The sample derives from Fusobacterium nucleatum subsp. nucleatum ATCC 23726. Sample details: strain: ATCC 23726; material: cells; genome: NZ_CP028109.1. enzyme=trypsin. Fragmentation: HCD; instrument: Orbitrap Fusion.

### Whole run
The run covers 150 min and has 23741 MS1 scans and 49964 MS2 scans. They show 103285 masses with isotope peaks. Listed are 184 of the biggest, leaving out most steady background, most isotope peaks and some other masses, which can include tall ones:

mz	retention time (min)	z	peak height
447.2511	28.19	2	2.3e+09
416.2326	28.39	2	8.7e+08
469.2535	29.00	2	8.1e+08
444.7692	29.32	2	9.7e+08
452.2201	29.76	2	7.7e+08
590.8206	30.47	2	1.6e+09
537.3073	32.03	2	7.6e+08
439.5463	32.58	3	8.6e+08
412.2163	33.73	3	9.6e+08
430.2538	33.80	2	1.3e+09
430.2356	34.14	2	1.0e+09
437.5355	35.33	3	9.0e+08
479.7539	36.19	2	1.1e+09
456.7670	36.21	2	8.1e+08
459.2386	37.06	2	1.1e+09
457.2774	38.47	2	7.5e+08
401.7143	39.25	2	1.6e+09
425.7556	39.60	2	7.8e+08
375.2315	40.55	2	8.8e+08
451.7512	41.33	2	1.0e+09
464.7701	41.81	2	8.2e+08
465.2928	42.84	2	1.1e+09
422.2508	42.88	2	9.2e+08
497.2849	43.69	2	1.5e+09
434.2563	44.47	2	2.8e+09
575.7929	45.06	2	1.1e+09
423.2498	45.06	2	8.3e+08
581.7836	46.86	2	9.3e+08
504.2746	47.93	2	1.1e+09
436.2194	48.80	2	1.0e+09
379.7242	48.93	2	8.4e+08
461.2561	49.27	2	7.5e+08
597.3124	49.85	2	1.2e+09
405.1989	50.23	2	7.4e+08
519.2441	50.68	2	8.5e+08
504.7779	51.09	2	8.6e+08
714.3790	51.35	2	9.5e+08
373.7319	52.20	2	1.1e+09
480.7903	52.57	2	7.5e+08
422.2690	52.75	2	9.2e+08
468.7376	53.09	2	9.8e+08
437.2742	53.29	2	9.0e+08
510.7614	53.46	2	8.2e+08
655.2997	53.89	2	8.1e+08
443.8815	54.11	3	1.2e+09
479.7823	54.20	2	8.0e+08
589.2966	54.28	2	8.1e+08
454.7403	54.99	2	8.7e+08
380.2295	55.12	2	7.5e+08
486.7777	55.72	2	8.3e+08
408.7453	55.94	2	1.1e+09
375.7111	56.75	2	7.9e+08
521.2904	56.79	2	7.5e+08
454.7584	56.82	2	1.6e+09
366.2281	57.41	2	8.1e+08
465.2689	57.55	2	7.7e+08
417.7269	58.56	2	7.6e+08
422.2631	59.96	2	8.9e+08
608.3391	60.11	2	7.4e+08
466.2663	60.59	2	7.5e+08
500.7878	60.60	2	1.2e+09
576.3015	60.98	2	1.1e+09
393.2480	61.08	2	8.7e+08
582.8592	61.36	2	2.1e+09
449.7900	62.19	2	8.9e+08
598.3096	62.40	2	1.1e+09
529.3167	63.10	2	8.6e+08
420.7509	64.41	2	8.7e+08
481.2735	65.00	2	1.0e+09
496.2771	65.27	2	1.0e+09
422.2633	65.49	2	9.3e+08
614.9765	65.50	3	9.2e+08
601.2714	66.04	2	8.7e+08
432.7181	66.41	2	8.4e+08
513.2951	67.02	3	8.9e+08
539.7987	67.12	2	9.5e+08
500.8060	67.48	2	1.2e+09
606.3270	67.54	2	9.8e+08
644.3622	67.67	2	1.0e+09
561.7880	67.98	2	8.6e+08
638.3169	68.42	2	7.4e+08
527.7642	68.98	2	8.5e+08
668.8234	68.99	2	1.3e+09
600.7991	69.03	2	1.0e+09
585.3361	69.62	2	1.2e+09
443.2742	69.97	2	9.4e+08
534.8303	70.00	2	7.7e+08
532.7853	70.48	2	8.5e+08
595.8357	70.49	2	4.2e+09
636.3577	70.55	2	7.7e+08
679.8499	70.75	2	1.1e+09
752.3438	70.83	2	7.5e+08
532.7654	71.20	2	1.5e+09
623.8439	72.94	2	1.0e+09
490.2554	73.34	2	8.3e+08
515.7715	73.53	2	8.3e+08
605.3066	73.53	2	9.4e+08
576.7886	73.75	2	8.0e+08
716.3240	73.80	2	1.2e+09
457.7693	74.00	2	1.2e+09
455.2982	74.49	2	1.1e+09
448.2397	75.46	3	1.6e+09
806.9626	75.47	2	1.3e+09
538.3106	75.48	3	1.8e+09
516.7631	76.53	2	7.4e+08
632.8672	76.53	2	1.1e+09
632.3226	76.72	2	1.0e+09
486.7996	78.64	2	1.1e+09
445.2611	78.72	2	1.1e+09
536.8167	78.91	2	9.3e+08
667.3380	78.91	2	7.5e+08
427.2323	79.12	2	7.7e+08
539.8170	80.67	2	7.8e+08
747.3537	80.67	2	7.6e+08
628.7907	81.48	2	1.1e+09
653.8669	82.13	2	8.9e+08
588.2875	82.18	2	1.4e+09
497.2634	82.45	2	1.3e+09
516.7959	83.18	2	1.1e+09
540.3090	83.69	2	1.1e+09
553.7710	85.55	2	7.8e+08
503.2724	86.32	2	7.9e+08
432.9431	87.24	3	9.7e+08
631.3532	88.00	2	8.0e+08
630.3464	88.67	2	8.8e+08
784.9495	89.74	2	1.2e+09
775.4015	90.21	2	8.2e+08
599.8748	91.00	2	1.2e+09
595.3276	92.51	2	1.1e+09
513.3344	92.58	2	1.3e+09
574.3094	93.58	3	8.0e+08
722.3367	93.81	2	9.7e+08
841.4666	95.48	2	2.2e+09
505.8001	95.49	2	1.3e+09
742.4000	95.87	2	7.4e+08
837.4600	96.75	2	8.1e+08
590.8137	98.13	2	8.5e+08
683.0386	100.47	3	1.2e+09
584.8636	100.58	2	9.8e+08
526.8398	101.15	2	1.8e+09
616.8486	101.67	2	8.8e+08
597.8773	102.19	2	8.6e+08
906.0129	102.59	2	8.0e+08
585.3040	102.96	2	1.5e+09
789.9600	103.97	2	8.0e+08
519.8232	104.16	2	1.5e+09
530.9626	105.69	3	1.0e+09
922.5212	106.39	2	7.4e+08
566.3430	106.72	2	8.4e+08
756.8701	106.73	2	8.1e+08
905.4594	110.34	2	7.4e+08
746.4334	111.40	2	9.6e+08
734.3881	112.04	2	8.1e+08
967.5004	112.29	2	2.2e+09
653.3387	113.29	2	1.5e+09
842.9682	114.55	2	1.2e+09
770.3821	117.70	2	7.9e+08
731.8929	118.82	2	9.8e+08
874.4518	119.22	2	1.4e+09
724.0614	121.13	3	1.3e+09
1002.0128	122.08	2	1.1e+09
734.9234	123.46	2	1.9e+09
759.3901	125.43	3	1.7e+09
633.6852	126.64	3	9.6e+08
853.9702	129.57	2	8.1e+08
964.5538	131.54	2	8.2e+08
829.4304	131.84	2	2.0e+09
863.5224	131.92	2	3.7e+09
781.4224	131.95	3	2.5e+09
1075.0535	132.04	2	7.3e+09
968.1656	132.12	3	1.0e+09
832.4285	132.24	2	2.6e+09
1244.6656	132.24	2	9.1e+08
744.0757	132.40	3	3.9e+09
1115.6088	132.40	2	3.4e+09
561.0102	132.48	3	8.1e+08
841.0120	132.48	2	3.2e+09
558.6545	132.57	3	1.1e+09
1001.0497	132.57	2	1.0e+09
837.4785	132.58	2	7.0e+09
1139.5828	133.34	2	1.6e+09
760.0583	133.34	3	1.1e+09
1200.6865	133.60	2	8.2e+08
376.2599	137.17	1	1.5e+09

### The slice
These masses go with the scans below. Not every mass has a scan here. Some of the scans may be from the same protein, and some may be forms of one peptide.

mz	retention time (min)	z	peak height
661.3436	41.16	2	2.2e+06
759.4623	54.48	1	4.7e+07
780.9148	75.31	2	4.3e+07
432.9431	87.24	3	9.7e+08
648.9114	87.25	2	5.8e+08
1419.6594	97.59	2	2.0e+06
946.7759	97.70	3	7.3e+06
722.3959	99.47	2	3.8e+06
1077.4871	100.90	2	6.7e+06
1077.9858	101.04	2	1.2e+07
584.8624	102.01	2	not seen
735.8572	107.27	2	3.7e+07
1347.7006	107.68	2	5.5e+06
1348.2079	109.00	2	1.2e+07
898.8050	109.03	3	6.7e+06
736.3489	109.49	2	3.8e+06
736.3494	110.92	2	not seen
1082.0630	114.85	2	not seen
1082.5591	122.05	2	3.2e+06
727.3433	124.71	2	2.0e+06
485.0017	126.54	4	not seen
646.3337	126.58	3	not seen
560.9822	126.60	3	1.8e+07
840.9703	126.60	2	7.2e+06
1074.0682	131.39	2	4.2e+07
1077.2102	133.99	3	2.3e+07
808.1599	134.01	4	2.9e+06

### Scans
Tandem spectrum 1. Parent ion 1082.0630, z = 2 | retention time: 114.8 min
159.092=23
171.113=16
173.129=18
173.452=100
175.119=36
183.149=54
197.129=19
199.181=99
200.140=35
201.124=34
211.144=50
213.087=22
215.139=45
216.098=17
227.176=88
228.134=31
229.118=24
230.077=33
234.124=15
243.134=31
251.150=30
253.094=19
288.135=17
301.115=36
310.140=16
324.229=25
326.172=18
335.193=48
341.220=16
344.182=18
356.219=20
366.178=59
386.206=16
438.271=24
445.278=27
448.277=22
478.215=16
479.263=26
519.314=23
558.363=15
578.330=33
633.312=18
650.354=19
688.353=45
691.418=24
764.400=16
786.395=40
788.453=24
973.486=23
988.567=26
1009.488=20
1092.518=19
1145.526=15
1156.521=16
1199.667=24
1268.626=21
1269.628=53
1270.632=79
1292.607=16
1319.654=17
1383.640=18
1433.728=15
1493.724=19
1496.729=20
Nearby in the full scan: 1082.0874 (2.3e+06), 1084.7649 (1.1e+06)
Assignments:
- 335.19: y3 +STK
- 448.28: y4 +I
- 519.31: y5 +A
- 650.35: y6 +M
- 764.40: y7 +N
- 1009.49: y9 +NM
- 1156.52: y10 +M[+15.9949]
- 1383.64: y12 +NI
- 1496.73: y13 +L
- 227.18: b2 +IL
- 356.22: b3 +E
- 1092.52: y10-CH4SO
- 1319.65: y12-CH4SO
- 199.18: a2
- 324.23: int. PIL
- 326.17: int. LET-H2O
- 341.22: int. ILN
- 344.18: int. LET
- 438.27: int. PILN
Hits:
1) ILETPILNIM[+15.9949]NMNMAISTK - 0.95
From: Nicotinate phosphoribosyltransferase (pncB, D5RBZ8)

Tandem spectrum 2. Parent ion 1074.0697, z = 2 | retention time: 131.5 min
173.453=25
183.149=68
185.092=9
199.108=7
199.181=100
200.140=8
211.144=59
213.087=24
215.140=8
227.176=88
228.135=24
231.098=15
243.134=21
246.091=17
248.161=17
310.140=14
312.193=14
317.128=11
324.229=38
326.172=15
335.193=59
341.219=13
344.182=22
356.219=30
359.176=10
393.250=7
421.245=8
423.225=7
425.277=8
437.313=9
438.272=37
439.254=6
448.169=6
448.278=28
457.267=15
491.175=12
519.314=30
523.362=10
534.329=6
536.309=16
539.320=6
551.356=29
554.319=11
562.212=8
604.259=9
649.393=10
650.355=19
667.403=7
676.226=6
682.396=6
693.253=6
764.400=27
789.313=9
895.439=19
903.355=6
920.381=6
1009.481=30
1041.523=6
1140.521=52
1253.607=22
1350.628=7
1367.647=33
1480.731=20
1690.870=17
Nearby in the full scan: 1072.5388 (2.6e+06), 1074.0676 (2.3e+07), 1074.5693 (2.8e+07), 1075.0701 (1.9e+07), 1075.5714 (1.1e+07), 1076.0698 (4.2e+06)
Relative to scan 1, this peptide measures about 15.99 Da lighter. The peaks in common include scan 1's b2, b3, y3, y4, y5, y6, y7 and y9. Moved by the same mass: that scan's y10 to 1140.52, y12 to 1367.65, y13 to 1480.73.
Assignments:
- 248.16: y2 +TK
- 335.19: y3 +S
- 448.28: y4 +I
- 519.31: y5 +A
- 650.36: y6 +M
- 764.40: y7 +N
- 895.44: y8 +M
- 1009.48: y9 +N
- 1140.52: y10 +M
- 1253.61: y11 +I
- 1367.65: y12 +N
- 1480.73: y13 +L
- 1690.87: y15 +PI
- 227.18: b2 +IL
- 356.22: b3 +E
- 457.27: b4 +T
- 554.32: b5 +P
- 667.40: b6 +I
- 1350.63: y12-NH3
- 439.25: b4-H2O
- 536.31: b5-H2O
- 649.39: b6-H2O
- 199.18: a2
- 183.15: int. PI-CO
- 199.11: int. TP
- 200.14: int. LN-CO
- 211.14: int. PI
- 213.09: int. ET-H2O
- 215.14: int. LE-CO
- 228.14: int. LN
- 231.10: int. ET
- 243.13: int. LE
- 246.09: int. MN
- 312.19: int. TPI
- 317.13: int. NMA
- 324.23: int. PIL
- 326.17: int. LET-H2O
- 341.22: int. ILN
- 344.18: int. LET
- 359.18: int. NIM
- 425.28: int. TPIL
- 438.27: int. PILN
- 448.17: int. MNMA
- 491.18: int. MNMN
- 551.36: int. PILNI
- 682.40: int. PILNIM
Hits:
1) ILETPILNIMNMNMAISTK - 0.99
From: Nicotinate phosphoribosyltransferase (pncB, D5RBZ8)

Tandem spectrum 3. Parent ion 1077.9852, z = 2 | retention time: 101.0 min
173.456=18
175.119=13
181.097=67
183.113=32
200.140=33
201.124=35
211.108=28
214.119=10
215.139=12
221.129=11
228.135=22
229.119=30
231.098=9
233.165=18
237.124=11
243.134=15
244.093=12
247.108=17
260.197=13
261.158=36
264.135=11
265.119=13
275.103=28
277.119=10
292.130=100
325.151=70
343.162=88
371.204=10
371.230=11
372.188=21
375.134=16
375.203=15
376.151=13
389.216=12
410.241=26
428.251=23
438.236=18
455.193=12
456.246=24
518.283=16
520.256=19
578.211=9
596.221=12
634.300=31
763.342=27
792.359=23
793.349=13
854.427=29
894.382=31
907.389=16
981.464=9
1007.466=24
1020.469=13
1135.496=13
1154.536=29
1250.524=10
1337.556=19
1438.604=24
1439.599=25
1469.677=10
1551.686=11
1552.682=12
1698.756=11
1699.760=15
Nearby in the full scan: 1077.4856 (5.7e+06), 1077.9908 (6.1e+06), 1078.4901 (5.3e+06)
Assignments:
- 261.16: y2 +NK
- 389.22: y3 +Q
- 520.26: y4 +M
- 634.30: y5 +N
- 763.34: y6 +E
- 894.38: y7 +M
- 1007.47: y8 +L
- 1154.54: y9 +F
- 1469.68: y12 +SDI
- 1699.76: y14 +TE
- 292.13: b2 +YQ
- 455.19: b3 +Y
- 371.20: y3-H2O
- 372.19: y3-NH3
- 275.10: b2-NH3
- 264.14: a2
- 375.13: int. MEN
Hits:
1) YQYTESDIFLMENMQNK as its M+1 isotope - 0.99
From: Nicotinate phosphoribosyltransferase (pncB, D5RBZ8)

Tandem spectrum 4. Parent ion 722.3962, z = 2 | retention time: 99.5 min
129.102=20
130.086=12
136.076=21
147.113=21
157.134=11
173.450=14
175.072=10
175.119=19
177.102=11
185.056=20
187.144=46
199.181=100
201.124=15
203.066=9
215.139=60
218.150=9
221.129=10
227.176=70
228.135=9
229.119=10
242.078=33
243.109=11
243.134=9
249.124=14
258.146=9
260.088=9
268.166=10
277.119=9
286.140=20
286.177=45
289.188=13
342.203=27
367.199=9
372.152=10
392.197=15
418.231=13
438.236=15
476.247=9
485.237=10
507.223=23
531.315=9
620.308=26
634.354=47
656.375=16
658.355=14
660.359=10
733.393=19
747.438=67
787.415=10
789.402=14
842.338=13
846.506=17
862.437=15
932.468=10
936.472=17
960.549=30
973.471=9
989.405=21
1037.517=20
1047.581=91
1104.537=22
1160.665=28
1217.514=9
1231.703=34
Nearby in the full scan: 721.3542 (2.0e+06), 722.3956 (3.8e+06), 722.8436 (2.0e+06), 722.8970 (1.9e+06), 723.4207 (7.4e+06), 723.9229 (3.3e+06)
Assignments:
- 147.11: y1 +K
- 392.20: y3 +NM
- 507.22: y4 +D
- 620.31: y5 +L
- 733.39: y6 +L
- 367.20: y6^2
- 862.44: y7 +E
- 1104.54: y9 +NQ
- 227.18: b2 +IL
- 129.10: y1-H2O
- 130.09: y1-NH3
- 973.47: y8-NH3
- 199.18: a2
- 342.20: int. LLD
- 372.15: int. NQE
- 485.24: int. INQE
Hits:
1) ILINQELLDNMK - 0.99
From: Radical SAM domain protein (HMPREF0397_1697, D5RER2)
Further peaks fit a co-eluting peptide: DSGFTFEELEAAK, charge 2, m/z 722.34; its peaks: b2 203.07, y2 218.15, b3 260.09, y3 289.19, y4 418.23, y5 531.32, y6 660.36, y7 789.40, y8 936.47, y9 1037.52

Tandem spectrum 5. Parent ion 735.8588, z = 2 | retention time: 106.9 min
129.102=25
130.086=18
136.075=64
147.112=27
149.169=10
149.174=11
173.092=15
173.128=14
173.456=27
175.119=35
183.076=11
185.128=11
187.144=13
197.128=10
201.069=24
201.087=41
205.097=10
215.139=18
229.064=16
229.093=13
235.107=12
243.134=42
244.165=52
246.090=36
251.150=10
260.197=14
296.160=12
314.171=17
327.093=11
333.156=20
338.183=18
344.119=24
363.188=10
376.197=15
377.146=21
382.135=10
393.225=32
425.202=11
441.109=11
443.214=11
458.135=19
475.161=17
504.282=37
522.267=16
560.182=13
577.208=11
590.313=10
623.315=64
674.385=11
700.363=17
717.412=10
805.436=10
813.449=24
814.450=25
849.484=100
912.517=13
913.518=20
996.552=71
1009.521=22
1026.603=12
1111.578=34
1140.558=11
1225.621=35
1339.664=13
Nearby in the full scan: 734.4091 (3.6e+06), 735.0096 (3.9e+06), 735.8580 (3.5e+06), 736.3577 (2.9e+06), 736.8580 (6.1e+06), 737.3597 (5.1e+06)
Assignments:
- 175.12: y1 +R
- 393.23: y3 +FA
- 522.27: y4 +E
- 623.32: y5 +T
- 849.48: y7 +IL
- 996.55: y8 +F
- 1111.58: y9 +D
- 1225.62: y10 +N
- 1339.66: y11 +N
- 246.09: b2 +MN
- 475.16: b4 +ND
- 376.20: y3-NH3
- 229.06: b2-NH3
- 458.14: b4-NH3
- 344.12: int. NND
- 377.15: int. NDF
Hits:
1) MNNDFILTEFAR - 0.99
From: Nicotinate phosphoribosyltransferase (pncB, D5RBZ8)
Further peaks fit a co-eluting peptide: EALELVISHLTDK, charge 2, m/z 734.41; its peaks: y1 147.11, b2 201.09, b3 314.17, y3 363.19, b4 443.21, y6 700.36, y7 813.45, y8 912.52

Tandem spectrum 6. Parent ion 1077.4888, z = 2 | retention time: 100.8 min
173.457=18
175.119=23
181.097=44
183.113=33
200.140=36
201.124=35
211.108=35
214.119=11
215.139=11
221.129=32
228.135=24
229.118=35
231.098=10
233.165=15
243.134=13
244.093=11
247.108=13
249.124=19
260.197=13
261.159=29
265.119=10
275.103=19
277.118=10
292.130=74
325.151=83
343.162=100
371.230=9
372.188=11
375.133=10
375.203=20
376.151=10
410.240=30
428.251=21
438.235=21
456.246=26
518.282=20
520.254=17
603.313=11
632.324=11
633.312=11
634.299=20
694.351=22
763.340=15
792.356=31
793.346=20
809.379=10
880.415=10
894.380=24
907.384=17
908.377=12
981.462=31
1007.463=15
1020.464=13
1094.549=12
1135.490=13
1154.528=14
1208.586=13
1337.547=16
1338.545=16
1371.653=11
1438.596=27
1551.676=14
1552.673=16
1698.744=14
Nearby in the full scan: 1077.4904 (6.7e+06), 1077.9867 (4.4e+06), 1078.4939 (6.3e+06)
Assignments:
- 261.16: y2 +NK
- 520.25: y4 +MQ
- 634.30: y5 +N
- 763.34: y6 +E
- 894.38: y7 +M
- 1007.46: y8 +L
- 1154.53: y9 +F
- 292.13: b2 +YQ
- 372.19: y3-NH3
- 275.10: b2-NH3
Hits:
1) YQYTESDIFLMENMQNK - 0.90
From: Nicotinate phosphoribosyltransferase (pncB, D5RBZ8)

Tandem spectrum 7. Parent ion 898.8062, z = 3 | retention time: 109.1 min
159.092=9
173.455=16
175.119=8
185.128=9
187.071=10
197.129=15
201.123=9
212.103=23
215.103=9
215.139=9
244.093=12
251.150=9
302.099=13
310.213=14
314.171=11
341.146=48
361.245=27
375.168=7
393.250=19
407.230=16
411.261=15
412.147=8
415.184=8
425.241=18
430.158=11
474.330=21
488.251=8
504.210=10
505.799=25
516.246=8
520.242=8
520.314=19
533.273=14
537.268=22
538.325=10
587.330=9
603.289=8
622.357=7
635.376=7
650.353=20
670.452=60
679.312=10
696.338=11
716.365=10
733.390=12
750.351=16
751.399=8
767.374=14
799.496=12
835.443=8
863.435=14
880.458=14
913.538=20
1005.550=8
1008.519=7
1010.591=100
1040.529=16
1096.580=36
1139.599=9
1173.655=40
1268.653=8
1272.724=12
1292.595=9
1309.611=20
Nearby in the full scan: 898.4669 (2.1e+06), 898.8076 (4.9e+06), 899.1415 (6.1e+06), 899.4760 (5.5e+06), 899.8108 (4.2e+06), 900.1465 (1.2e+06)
Assignments:
- 361.25: y3 +TIK
- 474.33: y4 +I
- 670.45: y6 +PV
- 799.50: y7 +E
- 913.54: y8 +N
- 1010.59: y9 +P
- 505.80: y9^2
- 1173.66: y10 +Y
- 587.33: y10^2
- 1272.72: y11 +V
- 533.27: b5
- 696.34: b6 +Y
- 767.37: b7 +A
- 880.46: b8 +I
- 1008.52: b9 +Q
- 1309.61: b12 +DGE
- 835.44: y15-NH3^2
- 516.25: b5-NH3
- 679.31: b6-NH3
- 750.35: b7-NH3
- 863.44: b8-NH3
- 185.13: int. AI
- 187.07: int. GE
- 197.13: int. PV
- 212.10: int. PN
- 215.14: int. IT
- 244.09: int. QD
- 302.10: int. DGE
- 310.21: int. PVI
- 341.15: int. PNE
- 375.17: int. YPN
- 411.26: int. PVIT
- 415.18: int. DGEI
- 430.16: int. QDGE
- 504.21: int. YPNE
- 537.27: int. PNEPV
- 650.35: int. PNEPVI
Hits:
1) FTGNLYAIQDGEIVYPNEPVITIK - 0.99
From: Nicotinate phosphoribosyltransferase (pncB, D5RBZ8)

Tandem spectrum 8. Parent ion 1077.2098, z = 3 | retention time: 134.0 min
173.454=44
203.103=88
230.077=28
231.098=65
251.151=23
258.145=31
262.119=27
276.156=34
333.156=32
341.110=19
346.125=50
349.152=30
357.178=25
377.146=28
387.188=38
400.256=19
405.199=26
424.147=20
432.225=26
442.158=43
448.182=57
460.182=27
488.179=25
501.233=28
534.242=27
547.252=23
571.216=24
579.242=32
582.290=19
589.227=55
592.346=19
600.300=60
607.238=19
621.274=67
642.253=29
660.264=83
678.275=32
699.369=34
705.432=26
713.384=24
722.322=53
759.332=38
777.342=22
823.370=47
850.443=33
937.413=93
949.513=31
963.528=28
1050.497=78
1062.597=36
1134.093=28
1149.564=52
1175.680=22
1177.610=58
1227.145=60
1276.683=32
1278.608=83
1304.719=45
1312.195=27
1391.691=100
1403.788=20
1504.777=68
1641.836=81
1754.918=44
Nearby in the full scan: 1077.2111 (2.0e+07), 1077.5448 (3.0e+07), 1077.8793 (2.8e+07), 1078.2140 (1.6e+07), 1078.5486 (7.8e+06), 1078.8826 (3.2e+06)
Assignments:
- 276.16: y2 +EK
- 405.20: y3 +E
- 203.10: y3^2
- 534.24: y4 +E
- 621.27: y5 +S
- 722.32: y6 +T
- 823.37: y7 +T
- 937.41: y8 +N
- 1050.50: y9 +L
- 1149.56: y10 +V
- 1278.61: y11 +E
- 1391.69: y12 +I
- 1504.78: y13 +L
- 1641.84: y14 +H
- 1754.92: y15 +I
- 1134.09: y20^2
- 1177.61: y21^2 +S
- 1227.15: y22^2 +V
- 1276.68: y23^2 +V
- 1312.20: y24^2 +A
- 231.10: b2 +TE
- 346.13: b3 +D
- 607.24: b6 +GGF
- 678.28: b7 +A
- 777.34: b8 +V
- 258.15: y2-H2O
- 387.19: y3-H2O
- 442.16: b5-H2O
- 589.23: b6-H2O
- 660.26: b7-H2O
- 759.33: b8-H2O
- 579.24: a6
- 230.08: int. DGG
- 251.15: int. IH
- 262.12: int. GGF
- 333.16: int. GGFA
- 357.18: int. VQE
- 377.15: int. DGGF
Hits:
1) TEDGGFAVVSGVQEVIHLIEVLNTTSEEEK - 0.99
From: Nicotinate phosphoribosyltransferase (pncB, D5RBZ8)

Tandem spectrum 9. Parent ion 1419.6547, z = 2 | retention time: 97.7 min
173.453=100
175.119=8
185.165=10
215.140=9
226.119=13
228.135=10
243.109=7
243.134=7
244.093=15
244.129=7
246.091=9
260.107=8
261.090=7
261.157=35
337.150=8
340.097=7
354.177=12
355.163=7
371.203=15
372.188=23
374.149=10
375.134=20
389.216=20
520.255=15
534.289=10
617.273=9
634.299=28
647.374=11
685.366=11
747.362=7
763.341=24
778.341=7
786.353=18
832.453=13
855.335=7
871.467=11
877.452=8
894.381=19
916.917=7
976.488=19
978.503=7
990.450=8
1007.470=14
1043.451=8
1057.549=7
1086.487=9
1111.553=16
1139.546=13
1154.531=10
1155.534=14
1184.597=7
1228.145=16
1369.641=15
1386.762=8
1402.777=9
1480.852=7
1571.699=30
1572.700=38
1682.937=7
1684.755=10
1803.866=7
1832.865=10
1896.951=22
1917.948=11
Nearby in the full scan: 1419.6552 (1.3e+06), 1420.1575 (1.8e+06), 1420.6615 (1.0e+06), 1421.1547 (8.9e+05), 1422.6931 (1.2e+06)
Relative to scan 6, this peptide measures about 684.33 Da heavier. The peaks in common include that scan's y2, y4, y5, y6, y7, y8 and y9.
Assignments:
- 261.16: y2 +NK
- 389.22: y3 +Q
- 520.26: y4 +M
- 634.30: y5 +N
- 763.34: y6 +E
- 894.38: y7 +M
- 1007.47: y8 +L
- 1154.53: y9 +F
- 1155.53: y18^2
- 685.37: b6
- 976.49: b8 +YQ
- 1139.55: b9 +Y
- 1369.64: b11 +TE
- 1571.70: b13 +SD
- 786.35: b13^2
- 244.13: y2-NH3
- 371.20: y3-H2O
- 372.19: y3-NH3
- 617.27: y5-NH3
- 990.45: y8-NH3
- 185.17: a2
- 1111.55: a9
- 374.15: int. NMQ
- 375.13: int. MEN
- 1572.70: b13 13C
Hits:
1) VINSDRYQYTESDIFLMENMQNK - 0.99
From: Nicotinate phosphoribosyltransferase (pncB, D5RBZ8)

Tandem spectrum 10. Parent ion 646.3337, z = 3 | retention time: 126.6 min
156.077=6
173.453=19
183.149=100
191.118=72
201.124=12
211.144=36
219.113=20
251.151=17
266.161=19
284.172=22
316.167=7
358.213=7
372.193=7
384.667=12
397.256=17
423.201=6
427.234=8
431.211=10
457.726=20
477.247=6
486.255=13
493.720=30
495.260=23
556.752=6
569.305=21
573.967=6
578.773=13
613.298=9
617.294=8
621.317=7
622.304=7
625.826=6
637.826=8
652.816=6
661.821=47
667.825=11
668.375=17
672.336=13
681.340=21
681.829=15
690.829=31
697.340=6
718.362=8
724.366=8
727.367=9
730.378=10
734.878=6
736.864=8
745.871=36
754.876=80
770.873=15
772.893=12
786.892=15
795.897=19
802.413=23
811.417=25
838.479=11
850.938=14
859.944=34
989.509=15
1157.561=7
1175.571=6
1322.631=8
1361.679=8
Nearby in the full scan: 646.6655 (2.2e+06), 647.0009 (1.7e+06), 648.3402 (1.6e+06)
Assignments:
- 284.17: y2 +HK
- 397.26: y3 +L
- 569.31: y5 +GD
- 668.38: y6 +V
- 838.48: y8 +GI
- 1175.57: y11 +AD[+37.9469]L
- 637.83: y12^2 +V
- 1361.68: y13 +S
- 681.34: y13^2
- 754.88: y14^2 +F
- 811.42: y15^2 +I
- 859.94: y16^2 +P
- 219.11: b2 +FA
- 316.17: b3 +P
- 266.16: y2-H2O
- 495.26: y4-NH3
- 1157.56: y11-H2O
- 672.34: y13-H2O^2
- 745.87: y14-H2O^2
- 802.41: y15-H2O^2
- 850.94: y16-H2O^2
- 191.12: a2
- 183.15: int. PI-CO
- 211.14: int. PI
- 251.15: int. LH
- 358.21: int. PIF
- 423.20: int. GDLH
Hits:
1) FAPIFSVADLGIVGDLHK and a calcium ion in place of two protons (+37.947 Da), position not fixed by the fragments - 0.90
From: Electron transfer flavoprotein FAD-binding domain protein (etfA, D5RDU7)

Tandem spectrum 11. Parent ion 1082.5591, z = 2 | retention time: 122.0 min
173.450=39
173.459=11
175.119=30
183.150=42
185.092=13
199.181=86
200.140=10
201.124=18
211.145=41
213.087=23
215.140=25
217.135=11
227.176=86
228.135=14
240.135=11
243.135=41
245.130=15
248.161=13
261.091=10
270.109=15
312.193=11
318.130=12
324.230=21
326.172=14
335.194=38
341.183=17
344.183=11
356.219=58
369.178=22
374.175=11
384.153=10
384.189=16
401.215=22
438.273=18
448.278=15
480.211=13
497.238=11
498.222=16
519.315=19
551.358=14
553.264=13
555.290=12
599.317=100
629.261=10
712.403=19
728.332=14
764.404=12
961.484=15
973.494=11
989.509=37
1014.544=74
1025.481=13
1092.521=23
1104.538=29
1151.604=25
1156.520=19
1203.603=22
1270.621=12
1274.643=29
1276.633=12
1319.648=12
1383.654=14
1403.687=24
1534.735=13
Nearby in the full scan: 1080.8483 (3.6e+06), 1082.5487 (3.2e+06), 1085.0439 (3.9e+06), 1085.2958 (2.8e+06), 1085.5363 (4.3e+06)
Assignments:
- 248.16: y2 +TK
- 335.19: y3 +S
- 448.28: y4 +I
- 519.32: y5 +A
- 764.40: y7 +NM
- 1025.48: y9 +NM[+15.9949]
- 1156.52: y10 +M
- 1383.65: y12 +NI
- 227.18: b2 +IL
- 356.22: b3 +E
- 961.48: y9-CH4SO
- 1092.52: y10-CH4SO
- 1319.65: y12-CH4SO
- 199.18: a2
- 312.19: int. TPI
- 324.23: int. PIL
- 326.17: int. LET-H2O
- 344.18: int. LET
- 438.27: int. PILN
- 551.36: int. PILNI
Hits:
1) ILETPILNIMNM[+15.9949]NMAISTK as its M+1 isotope - 0.65
2) ILETPILN[+0.9840]IMNM[+15.9949]NMAISTK - 0.20
Deamidation and a 13C precursor both add about 1 Da.
From: Nicotinate phosphoribosyltransferase (pncB, D5RBZ8)

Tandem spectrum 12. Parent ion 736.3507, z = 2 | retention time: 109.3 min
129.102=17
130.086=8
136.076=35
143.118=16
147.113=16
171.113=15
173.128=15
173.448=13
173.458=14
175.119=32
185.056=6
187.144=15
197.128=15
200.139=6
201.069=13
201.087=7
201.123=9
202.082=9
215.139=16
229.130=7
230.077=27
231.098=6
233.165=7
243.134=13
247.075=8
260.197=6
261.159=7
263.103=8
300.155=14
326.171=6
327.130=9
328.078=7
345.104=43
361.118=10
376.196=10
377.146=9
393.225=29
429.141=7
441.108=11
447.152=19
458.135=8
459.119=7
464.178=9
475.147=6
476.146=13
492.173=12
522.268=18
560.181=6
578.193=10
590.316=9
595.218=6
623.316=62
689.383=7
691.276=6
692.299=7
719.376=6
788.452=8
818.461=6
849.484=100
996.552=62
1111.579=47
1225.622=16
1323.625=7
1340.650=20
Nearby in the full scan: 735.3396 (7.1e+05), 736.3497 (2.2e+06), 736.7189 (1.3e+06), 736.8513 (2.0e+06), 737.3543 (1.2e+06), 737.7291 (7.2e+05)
Against scan 5, the neutral mass is about 0.98 Da heavier. Shared peaks include scan 5's y1, y3, y4, y5, y7, y8, y9 and y10. Shifted by that mass: that scan's b2 to 247.08, b4 to 476.15, y11 to 1340.65.
Assignments:
- 175.12: y1 +R
- 393.23: y3 +FA
- 522.27: y4 +E
- 623.32: y5 +T
- 849.48: y7 +IL
- 996.55: y8 +F
- 1111.58: y9 +D
- 1225.62: y10 +N
- 1340.65: y11 +N[+0.9840]
- 247.08: b2 +MN[+0.9840]
- 361.12: b3 +N
- 476.15: b4 +D
- 229.13: y2-NH3
- 376.20: y3-NH3
- 719.38: y6-NH3
- 1323.63: y11-NH3
- 458.14: b4-H2O
- 459.12: b4-NH3
- 187.14: int. LT-CO
- 197.13: int. LT-H2O
- 202.08: int. N[+0.9840]N-CO
- 215.14: int. LT
- 230.08: int. N[+0.9840]N
- 231.10: int. TE
- 233.17: int. FI-CO
- 261.16: int. FI
- 263.10: int. DF
- 345.10: int. N[+0.9840]ND
- 377.15: int. NDF
- 492.17: int. N[+0.9840]NDF
Hits:
1) MN[+0.9840]NDFILTEFAR - 0.99
From: Nicotinate phosphoribosyltransferase (pncB, D5RBZ8)

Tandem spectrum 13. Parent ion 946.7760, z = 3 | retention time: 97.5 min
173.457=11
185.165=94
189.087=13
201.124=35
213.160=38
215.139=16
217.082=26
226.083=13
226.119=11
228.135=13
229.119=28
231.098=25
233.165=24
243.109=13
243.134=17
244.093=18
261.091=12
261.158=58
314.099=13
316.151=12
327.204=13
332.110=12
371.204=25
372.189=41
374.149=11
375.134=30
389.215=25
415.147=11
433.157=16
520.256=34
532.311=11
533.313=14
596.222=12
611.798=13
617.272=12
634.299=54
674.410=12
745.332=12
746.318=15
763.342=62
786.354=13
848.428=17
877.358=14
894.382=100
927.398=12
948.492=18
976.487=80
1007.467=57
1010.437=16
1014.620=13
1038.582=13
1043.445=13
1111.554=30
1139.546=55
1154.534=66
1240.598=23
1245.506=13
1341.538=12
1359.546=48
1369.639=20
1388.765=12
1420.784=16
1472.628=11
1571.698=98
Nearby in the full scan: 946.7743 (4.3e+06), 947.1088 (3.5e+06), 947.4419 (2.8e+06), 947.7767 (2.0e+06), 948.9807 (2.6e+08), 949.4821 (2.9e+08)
Same neutral mass as scan 9, in a different charge state and at about the same time. Shared peaks include scan 9's y2, y3, y4, y5, y6, y7, y8 and y9.
Assignments:
- 261.16: y2 +NK
- 389.22: y3 +Q
- 520.26: y4 +M
- 634.30: y5 +N
- 763.34: y6 +E
- 894.38: y7 +M
- 1007.47: y8 +L
- 1154.53: y9 +F
- 213.16: b2 +VI
- 327.20: b3 +N
- 848.43: b7
- 976.49: b8 +Q
- 1139.55: b9 +Y
- 1240.60: b10 +T
- 1369.64: b11 +E
- 1571.70: b13 +SD
- 786.35: b13^2
- 371.20: y3-H2O
- 372.19: y3-NH3
- 617.27: y5-NH3
- 745.33: y6-H2O
- 746.32: y6-NH3
- 877.36: y7-NH3
- 611.80: b10-H2O^2
- 185.17: a2
- 948.49: a8
- 1111.55: a9
- 189.09: int. ES-CO
- 201.12: int. DI-CO
- 217.08: int. ES
- 226.08: int. EN-H2O
- 228.14: int. IN
- 229.12: int. DI
- 231.10: int. TE
- 243.11: int. QN
- 244.09: int. EN
- 261.09: int. ME
- 314.10: int. ESD-H2O
- 316.15: int. SDI
- 332.11: int. ESD
- 374.15: int. NMQ
- 375.13: int. MEN
- 433.16: int. TESD
Hits:
1) VINSDRYQYTESDIFLMENMQNK - 0.99
From: Nicotinate phosphoribosyltransferase (pncB, D5RBZ8)

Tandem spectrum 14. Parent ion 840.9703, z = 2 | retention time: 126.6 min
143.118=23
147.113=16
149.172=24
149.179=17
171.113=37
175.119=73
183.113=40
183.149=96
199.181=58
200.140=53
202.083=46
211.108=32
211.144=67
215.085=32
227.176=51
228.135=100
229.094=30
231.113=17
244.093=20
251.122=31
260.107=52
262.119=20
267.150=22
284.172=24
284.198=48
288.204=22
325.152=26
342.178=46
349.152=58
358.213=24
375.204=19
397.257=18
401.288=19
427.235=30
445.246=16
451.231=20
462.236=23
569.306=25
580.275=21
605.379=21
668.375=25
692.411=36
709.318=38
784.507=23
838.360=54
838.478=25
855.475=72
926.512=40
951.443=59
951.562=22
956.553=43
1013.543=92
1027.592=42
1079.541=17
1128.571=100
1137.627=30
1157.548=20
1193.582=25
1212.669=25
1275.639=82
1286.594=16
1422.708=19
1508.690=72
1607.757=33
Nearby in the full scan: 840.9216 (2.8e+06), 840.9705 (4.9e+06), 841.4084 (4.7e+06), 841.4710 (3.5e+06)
Relative to scan 10, the neutral mass is about 256.05 Da lighter. The peaks in common include scan 10's y2, y3, y5, y6 and y8.
Assignments:
- 147.11: y1 +K
- 284.17: y2 +H
- 397.26: y3 +L
- 569.31: y5 +GD
- 668.38: y6 +V
- 838.48: y8 +GI
- 951.56: y9 +L
- 1137.63: y11 +AD
- 211.14: b2 +PI
- 358.21: b3 +F
- 445.25: b4 +S
- 427.24: b4-H2O
- 183.15: a2
Hits:
1) PIFSVADLGIVGDLHK - 0.99
From: Electron transfer flavoprotein FAD-binding domain protein (etfA, D5RDU7)

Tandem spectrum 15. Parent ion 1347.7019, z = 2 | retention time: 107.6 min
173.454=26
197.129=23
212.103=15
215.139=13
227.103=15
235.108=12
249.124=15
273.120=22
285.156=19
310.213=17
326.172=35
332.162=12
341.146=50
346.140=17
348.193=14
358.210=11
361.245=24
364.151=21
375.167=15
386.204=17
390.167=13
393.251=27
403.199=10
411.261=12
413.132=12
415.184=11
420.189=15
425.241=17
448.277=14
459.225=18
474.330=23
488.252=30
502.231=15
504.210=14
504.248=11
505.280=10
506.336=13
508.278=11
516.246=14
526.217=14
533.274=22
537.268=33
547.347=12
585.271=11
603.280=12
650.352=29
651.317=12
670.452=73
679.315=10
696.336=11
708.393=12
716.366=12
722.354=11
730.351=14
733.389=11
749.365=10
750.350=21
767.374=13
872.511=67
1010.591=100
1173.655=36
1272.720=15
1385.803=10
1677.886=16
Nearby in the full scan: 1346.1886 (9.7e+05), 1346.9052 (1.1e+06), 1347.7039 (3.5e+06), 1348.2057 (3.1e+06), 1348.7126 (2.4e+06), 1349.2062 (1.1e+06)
Same neutral mass as scan 7, in a different charge state, but 2 min earlier. Shared peaks include that scan's b6, b7, y3, y4, y6, y9, y10 and y11.
Assignments:
- 361.25: y3 +TIK
- 474.33: y4 +I
- 670.45: y6 +PV
- 1010.59: y9 +PNE
- 1173.66: y10 +Y
- 1272.72: y11 +V
- 1385.80: y12 +I
- 249.12: b2 +FT
- 420.19: b4 +GN
- 533.27: b5 +L
- 696.34: b6 +Y
- 767.37: b7 +A
- 516.25: b5-NH3
- 679.32: b6-NH3
- 749.37: b7-H2O
- 750.35: b7-NH3
- 505.28: a5
- 273.12: int. TGN
- 285.16: int. GNL
- 310.21: int. PVI
- 326.17: int. EPV
- 341.15: int. PNE
- 348.19: int. LYA
- 375.17: int. YPN
- 386.20: int. TGNL
- 411.26: int. PVIT
- 415.18: int. DGEI
- 504.21: int. YPNE
- 537.27: int. PNEPV
- 650.35: int. PNEPVI
Hits:
1) FTGNLYAIQDGEIVYPNEPVITIK - 0.99
From: Nicotinate phosphoribosyltransferase (pncB, D5RBZ8)

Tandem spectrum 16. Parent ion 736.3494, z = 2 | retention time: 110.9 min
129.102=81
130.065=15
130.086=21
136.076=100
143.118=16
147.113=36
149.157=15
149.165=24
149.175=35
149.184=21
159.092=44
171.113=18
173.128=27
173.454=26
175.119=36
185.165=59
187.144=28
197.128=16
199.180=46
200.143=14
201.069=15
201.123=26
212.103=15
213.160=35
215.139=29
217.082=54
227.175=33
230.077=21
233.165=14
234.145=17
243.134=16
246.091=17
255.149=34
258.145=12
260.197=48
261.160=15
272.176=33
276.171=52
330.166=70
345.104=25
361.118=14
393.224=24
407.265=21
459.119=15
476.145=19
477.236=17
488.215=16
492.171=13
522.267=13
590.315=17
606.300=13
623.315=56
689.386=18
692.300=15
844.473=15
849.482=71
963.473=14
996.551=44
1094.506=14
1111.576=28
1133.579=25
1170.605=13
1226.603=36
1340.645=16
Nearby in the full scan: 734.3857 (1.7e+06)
The same precursor as scan 12, but 2 min later. A modification may sit on another residue here, which would move the fragments between the two sites. Shared peaks include that scan's y1, y3, y4, y5, y7, y8, y9 and y11.
Assignments:
- 175.12: y1 +R
- 393.22: y3 +FA
- 522.27: y4 +E
- 623.32: y5 +T
- 849.48: y7 +IL
- 996.55: y8 +F
- 1111.58: y9 +D
- 1226.60: y10 +N[+0.9840]
- 1340.65: y11 +N
- 246.09: b2 +MN
- 361.12: b3 +N[+0.9840]
- 476.15: b4 +D
- 459.12: b4-NH3
- 345.10: int. NN[+0.9840]D
- 492.17: int. NN[+0.9840]DF
Hits:
1) MNN[+0.9840]DFILTEFAR - 0.98
From: Nicotinate phosphoribosyltransferase (pncB, D5RBZ8)

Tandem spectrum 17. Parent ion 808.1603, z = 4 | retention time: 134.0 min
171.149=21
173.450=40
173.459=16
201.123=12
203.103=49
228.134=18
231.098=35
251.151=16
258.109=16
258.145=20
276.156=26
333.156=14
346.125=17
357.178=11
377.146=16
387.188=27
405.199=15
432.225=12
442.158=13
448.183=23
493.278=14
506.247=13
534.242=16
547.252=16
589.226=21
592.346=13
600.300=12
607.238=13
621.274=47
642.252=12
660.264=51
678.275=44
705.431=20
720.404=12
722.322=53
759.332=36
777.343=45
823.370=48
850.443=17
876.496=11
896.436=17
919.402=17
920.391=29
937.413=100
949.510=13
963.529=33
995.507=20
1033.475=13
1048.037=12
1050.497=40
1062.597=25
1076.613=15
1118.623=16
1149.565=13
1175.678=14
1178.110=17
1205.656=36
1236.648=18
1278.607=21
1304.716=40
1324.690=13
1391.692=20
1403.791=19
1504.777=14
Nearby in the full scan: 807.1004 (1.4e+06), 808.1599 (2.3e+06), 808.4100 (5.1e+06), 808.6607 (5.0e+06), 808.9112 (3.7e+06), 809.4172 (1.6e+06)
The same neutral mass as scan 8, in a different charge state and at about the same time. Shared peaks include that scan's y6, y7, y8, y9, y10, y11, y12 and y13.
Assignments:
- 276.16: y2 +EK
- 405.20: y3 +E
- 203.10: y3^2
- 534.24: y4 +E
- 621.27: y5 +S
- 722.32: y6 +T
- 823.37: y7 +T
- 937.41: y8 +N
- 1050.50: y9 +L
- 1149.57: y10 +V
- 1278.61: y11 +E
- 1391.69: y12 +I
- 1504.78: y13 +L
- 231.10: b2 +TE
- 346.13: b3 +D
- 607.24: b6 +GGF
- 678.28: b7 +A
- 777.34: b8 +V
- 258.15: y2-H2O
- 387.19: y3-H2O
- 919.40: y8-H2O
- 920.39: y8-NH3
- 1033.48: y9-NH3
- 442.16: b5-H2O
- 589.23: b6-H2O
- 660.26: b7-H2O
- 759.33: b8-H2O
- 228.13: int. VQ
- 251.15: int. IH
- 258.11: int. QE
- 333.16: int. GGFA
- 357.18: int. VQE
- 377.15: int. DGGF
- 493.28: int. HLIE
Hits:
1) TEDGGFAVVSGVQEVIHLIEVLNTTSEEEK - 0.99
From: Nicotinate phosphoribosyltransferase (pncB, D5RBZ8)

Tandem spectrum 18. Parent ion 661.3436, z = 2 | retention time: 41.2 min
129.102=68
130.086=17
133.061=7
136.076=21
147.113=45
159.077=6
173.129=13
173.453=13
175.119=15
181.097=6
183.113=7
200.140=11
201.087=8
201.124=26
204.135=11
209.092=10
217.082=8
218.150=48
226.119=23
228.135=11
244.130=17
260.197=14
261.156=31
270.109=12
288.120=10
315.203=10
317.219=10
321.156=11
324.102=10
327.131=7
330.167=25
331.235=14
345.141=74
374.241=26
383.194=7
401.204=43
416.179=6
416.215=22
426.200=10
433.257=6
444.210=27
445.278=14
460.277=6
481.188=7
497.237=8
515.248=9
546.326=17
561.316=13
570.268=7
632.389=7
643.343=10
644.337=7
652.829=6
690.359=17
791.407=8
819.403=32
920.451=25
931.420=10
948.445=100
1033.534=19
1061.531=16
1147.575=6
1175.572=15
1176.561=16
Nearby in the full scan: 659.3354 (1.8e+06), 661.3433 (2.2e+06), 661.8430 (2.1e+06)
Assignments:
- 147.11: y1 +K
- 261.16: y2 +N
- 374.24: y3 +I
- 433.26: b3 +RLY
- 561.32: b4 +Q
- 690.36: b5 +E
- 819.40: b6 +E
- 948.45: b7 +E
- 1061.53: b8 +I
- 1175.57: b9 +N
- 129.10: y1-H2O
- 130.09: y1-NH3
- 244.13: y2-NH3
- 1147.58: y9-H2O
- 931.42: b7-NH3
- 791.41: a6
- 920.45: a7
- 1033.53: a8
- 652.83: prec-NH3^2
- 136.08: imm Y
Hits:
1) RLYQEEEINK - 0.99
From: Radical SAM domain protein (HMPREF0397_1697, D5RER2)

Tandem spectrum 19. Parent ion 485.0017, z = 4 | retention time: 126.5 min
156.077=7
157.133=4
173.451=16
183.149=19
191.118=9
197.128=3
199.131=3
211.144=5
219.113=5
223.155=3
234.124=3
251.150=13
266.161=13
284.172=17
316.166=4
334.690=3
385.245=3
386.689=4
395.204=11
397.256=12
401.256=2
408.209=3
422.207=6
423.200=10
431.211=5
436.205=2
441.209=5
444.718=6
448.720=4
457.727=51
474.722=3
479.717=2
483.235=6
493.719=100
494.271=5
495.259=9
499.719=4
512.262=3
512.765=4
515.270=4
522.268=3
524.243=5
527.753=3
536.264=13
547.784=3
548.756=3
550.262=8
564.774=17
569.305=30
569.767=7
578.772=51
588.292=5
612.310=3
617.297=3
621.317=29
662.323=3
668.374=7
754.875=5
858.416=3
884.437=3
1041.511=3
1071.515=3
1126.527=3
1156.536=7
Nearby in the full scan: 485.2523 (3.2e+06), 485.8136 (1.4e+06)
The same neutral mass as scan 10, at another charge and at about the same time. Shared peaks include that scan's b2, b3, y2, y3, y5, y6 and y14^2.
Assignments:
- 284.17: y2 +HK
- 397.26: y3 +L
- 199.13: y3^2
- 569.31: y5 +GD
- 668.37: y6 +V
- 334.69: y6^2
- 588.29: y11^2
- 754.88: y14^2 +FSV
- 219.11: b2 +FA
- 316.17: b3 +P
- 1156.54: b11
- 266.16: y2-H2O
- 494.27: y4-H2O
- 495.26: y4-NH3
- 191.12: a2
Hits:
1) FAPIFSVADLGIVGDLHK, carrying a calcium ion in place of two protons (+37.947 Da) at an undetermined site - 0.90
From: Electron transfer flavoprotein FAD-binding domain protein (etfA, D5RDU7)

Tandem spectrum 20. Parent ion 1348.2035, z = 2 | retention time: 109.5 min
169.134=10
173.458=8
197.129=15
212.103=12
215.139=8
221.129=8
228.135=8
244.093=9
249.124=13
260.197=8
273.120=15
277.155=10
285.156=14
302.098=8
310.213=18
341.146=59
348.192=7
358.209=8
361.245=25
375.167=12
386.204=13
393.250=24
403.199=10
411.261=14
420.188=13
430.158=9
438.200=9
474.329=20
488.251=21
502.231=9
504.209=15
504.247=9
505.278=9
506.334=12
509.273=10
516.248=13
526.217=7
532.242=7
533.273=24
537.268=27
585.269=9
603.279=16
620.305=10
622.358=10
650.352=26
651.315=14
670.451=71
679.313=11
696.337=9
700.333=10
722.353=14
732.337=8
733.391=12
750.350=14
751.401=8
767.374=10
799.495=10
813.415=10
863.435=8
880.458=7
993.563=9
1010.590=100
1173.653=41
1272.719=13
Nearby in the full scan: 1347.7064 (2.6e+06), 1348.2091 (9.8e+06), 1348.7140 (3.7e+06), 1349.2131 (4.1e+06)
Assignments:
- 260.20: y2 +IK
- 361.25: y3 +T
- 474.33: y4 +I
- 670.45: y6 +PV
- 799.50: y7 +E
- 1010.59: y9 +PN
- 1173.65: y10 +Y
- 1272.72: y11 +V
- 249.12: b2 +FT
- 420.19: b4 +GN
- 533.27: b5 +L
- 696.34: b6 +Y
- 767.37: b7 +A
- 880.46: b8 +I
- 993.56: y9-NH3
- 516.25: b5-NH3
- 679.31: b6-NH3
- 750.35: b7-NH3
- 863.44: b8-NH3
- 221.13: a2
- 505.28: a5
- 169.13: int. PV-CO
- 197.13: int. PV
- 212.10: int. PN
- 215.14: int. IT
- 228.14: int. NL
- 244.09: int. QD
- 273.12: int. TGN
- 277.16: int. LY
- 285.16: int. GNL
- 302.10: int. DGE
- 310.21: int. PVI
- 341.15: int. PNE
- 348.19: int. LYA
- 375.17: int. YPN
- 386.20: int. TGNL
- 411.26: int. PVIT
- 430.16: int. QDGE
- 438.20: int. PNEP
- 504.21: int. YPNE
- 537.27: int. PNEPV
- 650.35: int. PNEPVI
Hits:
1) FTGNLYAIQDGEIVYPNEPVITIK as its M+1 isotope - 0.90
From: Nicotinate phosphoribosyltransferase (pncB, D5RBZ8)

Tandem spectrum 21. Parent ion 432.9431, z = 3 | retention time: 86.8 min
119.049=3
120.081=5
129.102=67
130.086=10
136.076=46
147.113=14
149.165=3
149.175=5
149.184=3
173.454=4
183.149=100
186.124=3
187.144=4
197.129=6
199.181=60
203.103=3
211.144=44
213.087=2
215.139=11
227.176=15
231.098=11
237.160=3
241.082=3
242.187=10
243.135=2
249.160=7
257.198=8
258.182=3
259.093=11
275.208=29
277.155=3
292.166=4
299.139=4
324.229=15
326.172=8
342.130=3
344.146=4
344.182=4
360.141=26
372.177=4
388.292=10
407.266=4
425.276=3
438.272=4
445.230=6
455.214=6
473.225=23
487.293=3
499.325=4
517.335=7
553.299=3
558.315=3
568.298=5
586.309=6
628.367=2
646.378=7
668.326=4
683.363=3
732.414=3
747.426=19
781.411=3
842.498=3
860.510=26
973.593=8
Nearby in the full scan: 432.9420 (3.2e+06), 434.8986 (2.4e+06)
Assignments:
- 147.11: y1 +K
- 275.21: y2 +K
- 388.29: y3 +I
- 517.34: y4 +E
- 646.38: y5 +E
- 747.43: y6 +T
- 860.51: y7 +L
- 973.59: y8 +I
- 227.18: b2 +IL
- 324.23: b3 +P
- 129.10: y1-H2O
- 130.09: y1-NH3
- 257.20: y2-H2O
- 258.18: y2-NH3
- 499.33: y4-H2O
- 628.37: y5-H2O
- 842.50: y7-H2O
- 199.18: a2
- 326.17: int. LTE-H2O
- 342.13: int. TEE-H2O
- 344.18: int. LTE
- 360.14: int. TEE
- 372.18: int. EEI
- 425.28: int. PILT
- 473.23: int. LTEE
- 683.36: int. PILTEE
Hits:
1) ILPILTEEIKK - 0.99
From: Electron transfer flavoprotein FAD-binding domain protein (etfA, D5RDU7)

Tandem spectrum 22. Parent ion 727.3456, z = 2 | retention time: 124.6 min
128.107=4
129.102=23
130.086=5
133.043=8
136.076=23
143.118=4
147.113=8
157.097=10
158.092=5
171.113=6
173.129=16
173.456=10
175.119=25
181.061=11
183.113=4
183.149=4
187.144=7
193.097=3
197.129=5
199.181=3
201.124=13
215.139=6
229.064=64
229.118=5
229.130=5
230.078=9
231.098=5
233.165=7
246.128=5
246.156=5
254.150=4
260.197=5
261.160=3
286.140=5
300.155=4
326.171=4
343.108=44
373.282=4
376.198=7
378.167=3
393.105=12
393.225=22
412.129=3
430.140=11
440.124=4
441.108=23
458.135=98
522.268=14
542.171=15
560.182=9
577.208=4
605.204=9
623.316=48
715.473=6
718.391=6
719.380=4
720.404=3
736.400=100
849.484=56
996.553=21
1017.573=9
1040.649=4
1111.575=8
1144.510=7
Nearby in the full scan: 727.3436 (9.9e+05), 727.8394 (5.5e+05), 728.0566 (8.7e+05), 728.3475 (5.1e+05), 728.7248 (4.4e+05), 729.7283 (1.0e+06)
Relative to scan 5, the neutral mass is about 17.03 Da lighter. Recurring here: that scan's y1, y3, y4, y5, y7, y8 and y9. Shifted by that mass: scan 5's b2 to 229.06, b4 to 458.14.
Assignments:
- 175.12: y1 +R
- 246.16: y2 +A
- 393.23: y3 +F
- 522.27: y4 +E
- 623.32: y5 +T
- 736.40: y6 +L
- 849.48: y7 +I
- 996.55: y8 +F
- 1111.58: y9 +D
- 229.06: b2 +MN[-17.0265]
- 343.11: b3 +N
- 458.14: b4 +D
- 605.20: b5 +F
- 158.09: y1-NH3
- 229.13: y2-NH3
- 376.20: y3-NH3
- 718.39: y6-H2O
- 719.38: y6-NH3
- 440.12: b4-H2O
- 441.11: b4-NH3
- 430.14: a4
- 577.21: a5
- 187.14: int. LT-CO
- 197.13: int. LT-H2O
- 215.14: int. LT
- 230.08: int. ND
- 231.10: int. TE
- 233.17: int. FI-CO
- 261.16: int. FI
- 378.17: int. TEF
Hits:
1) MN[-17.0265]NDFILTEFAR - 0.70
From: Nicotinate phosphoribosyltransferase (pncB, D5RBZ8), if the peptide is right

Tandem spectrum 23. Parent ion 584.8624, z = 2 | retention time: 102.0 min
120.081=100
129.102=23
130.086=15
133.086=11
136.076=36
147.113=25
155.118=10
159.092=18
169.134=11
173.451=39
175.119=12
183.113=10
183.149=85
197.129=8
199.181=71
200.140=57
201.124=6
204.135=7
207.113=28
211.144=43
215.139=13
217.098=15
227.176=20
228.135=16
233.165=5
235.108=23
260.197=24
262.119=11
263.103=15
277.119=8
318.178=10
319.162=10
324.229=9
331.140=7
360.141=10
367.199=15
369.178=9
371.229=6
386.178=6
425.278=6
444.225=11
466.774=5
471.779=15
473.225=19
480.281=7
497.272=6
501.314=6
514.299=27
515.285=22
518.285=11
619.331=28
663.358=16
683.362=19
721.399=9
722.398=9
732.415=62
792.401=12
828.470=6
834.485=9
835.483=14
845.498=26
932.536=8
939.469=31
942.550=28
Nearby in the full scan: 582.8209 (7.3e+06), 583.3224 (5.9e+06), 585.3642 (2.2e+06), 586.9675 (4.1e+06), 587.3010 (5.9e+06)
Compared with scan 21, the neutral mass is about 128.10 Da lighter. The peaks in common include that scan's b2, b3 and y1. Moved by the same mass: that scan's y3 to 260.20 (y2 here), y5 to 518.29 (y4 here), y6 to 619.33 (y5 here), y7 to 732.42 (y6 here), y8 to 845.50 (y7 here).
Assignments:
- 147.11: y1 +K
- 260.20: y2 +I
- 518.29: y4 +EE
- 619.33: y5 +T
- 732.42: y6 +L
- 845.50: y7 +I
- 942.55: y8 +P
- 471.78: y8^2
- 227.18: b2 +IL
- 324.23: b3 +P
- 129.10: y1-H2O
- 130.09: y1-NH3
- 371.23: y3-H2O
- 828.47: y7-NH3
- 199.18: a2
- 360.14: int. TEE
- 425.28: int. PILT
- 473.23: int. LTEE
- 683.36: int. PILTEE
Hits:
1) ILPILTEEIK - 0.99
From: Electron transfer flavoprotein FAD-binding domain protein (etfA, D5RDU7)

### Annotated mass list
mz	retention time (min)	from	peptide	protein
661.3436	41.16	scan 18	RLYQEEEINK	Radical SAM domain protein (D5RER2)
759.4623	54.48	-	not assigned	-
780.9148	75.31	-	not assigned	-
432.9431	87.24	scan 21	ILPILTEEIKK	etfA
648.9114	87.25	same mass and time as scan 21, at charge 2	ILPILTEEIKK	etfA
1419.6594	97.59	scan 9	VINSDRYQYTESDIFLMENMQNK	pncB
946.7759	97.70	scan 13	VINSDRYQYTESDIFLMENMQNK	pncB
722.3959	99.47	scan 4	ILINQELLDNMK	Radical SAM domain protein (D5RER2)
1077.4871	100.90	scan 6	YQYTESDIFLMENMQNK	pncB
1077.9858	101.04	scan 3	YQYTESDIFLMENMQNK as its M+1 isotope	pncB
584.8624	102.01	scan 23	ILPILTEEIK	etfA
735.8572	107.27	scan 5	MNNDFILTEFAR	pncB
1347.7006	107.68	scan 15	FTGNLYAIQDGEIVYPNEPVITIK	pncB
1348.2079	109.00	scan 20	FTGNLYAIQDGEIVYPNEPVITIK as its M+1 isotope	pncB
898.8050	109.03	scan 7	FTGNLYAIQDGEIVYPNEPVITIK	pncB
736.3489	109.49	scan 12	MN[+0.9840]NDFILTEFAR	pncB
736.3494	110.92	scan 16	MNN[+0.9840]DFILTEFAR	pncB
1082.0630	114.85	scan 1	ILETPILNIM[+15.9949]NMNMAISTK	pncB
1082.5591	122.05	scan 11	ILETPILNIMNM[+15.9949]NMAISTK as its M+1 isotope (uncertain)	pncB
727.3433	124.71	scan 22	MN[-17.0265]NDFILTEFAR (uncertain)	pncB, if the peptide is right
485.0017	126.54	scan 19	FAPIFSVADLGIVGDLHK + a calcium ion in place of two protons (+37.947 Da) (site open)	etfA
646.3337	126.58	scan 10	FAPIFSVADLGIVGDLHK + a calcium ion in place of two protons (+37.947 Da) (site open)	etfA
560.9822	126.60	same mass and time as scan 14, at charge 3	PIFSVADLGIVGDLHK	etfA
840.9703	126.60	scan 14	PIFSVADLGIVGDLHK	etfA
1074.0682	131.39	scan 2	ILETPILNIMNMNMAISTK	pncB
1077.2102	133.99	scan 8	TEDGGFAVVSGVQEVIHLIEVLNTTSEEEK	pncB
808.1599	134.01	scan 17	TEDGGFAVVSGVQEVIHLIEVLNTTSEEEK	pncB

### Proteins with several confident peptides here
- Scans 1, 2, 3, 5, 6, 7, 8, 9, 11, 12, 13, 15, 16, 17 and 20: 6 peptides of Nicotinate phosphoribosyltransferase (pncB, D5RBZ8). These scans cover residues 1-35, 46-75, 97-120 and 128-146 of its 501 residues. Scan 22 may belong here too.
- Scans 4 and 18: 2 peptides of Radical SAM domain protein (HMPREF0397_1697, D5RER2). These scans cover residues 256-267 and 270-279 of its 284 residues.
- Scans 10, 14, 19, 21 and 23: 4 peptides of Electron transfer flavoprotein FAD-binding domain protein (etfA, D5RDU7). These scans cover residues 358-386 of its 391 residues.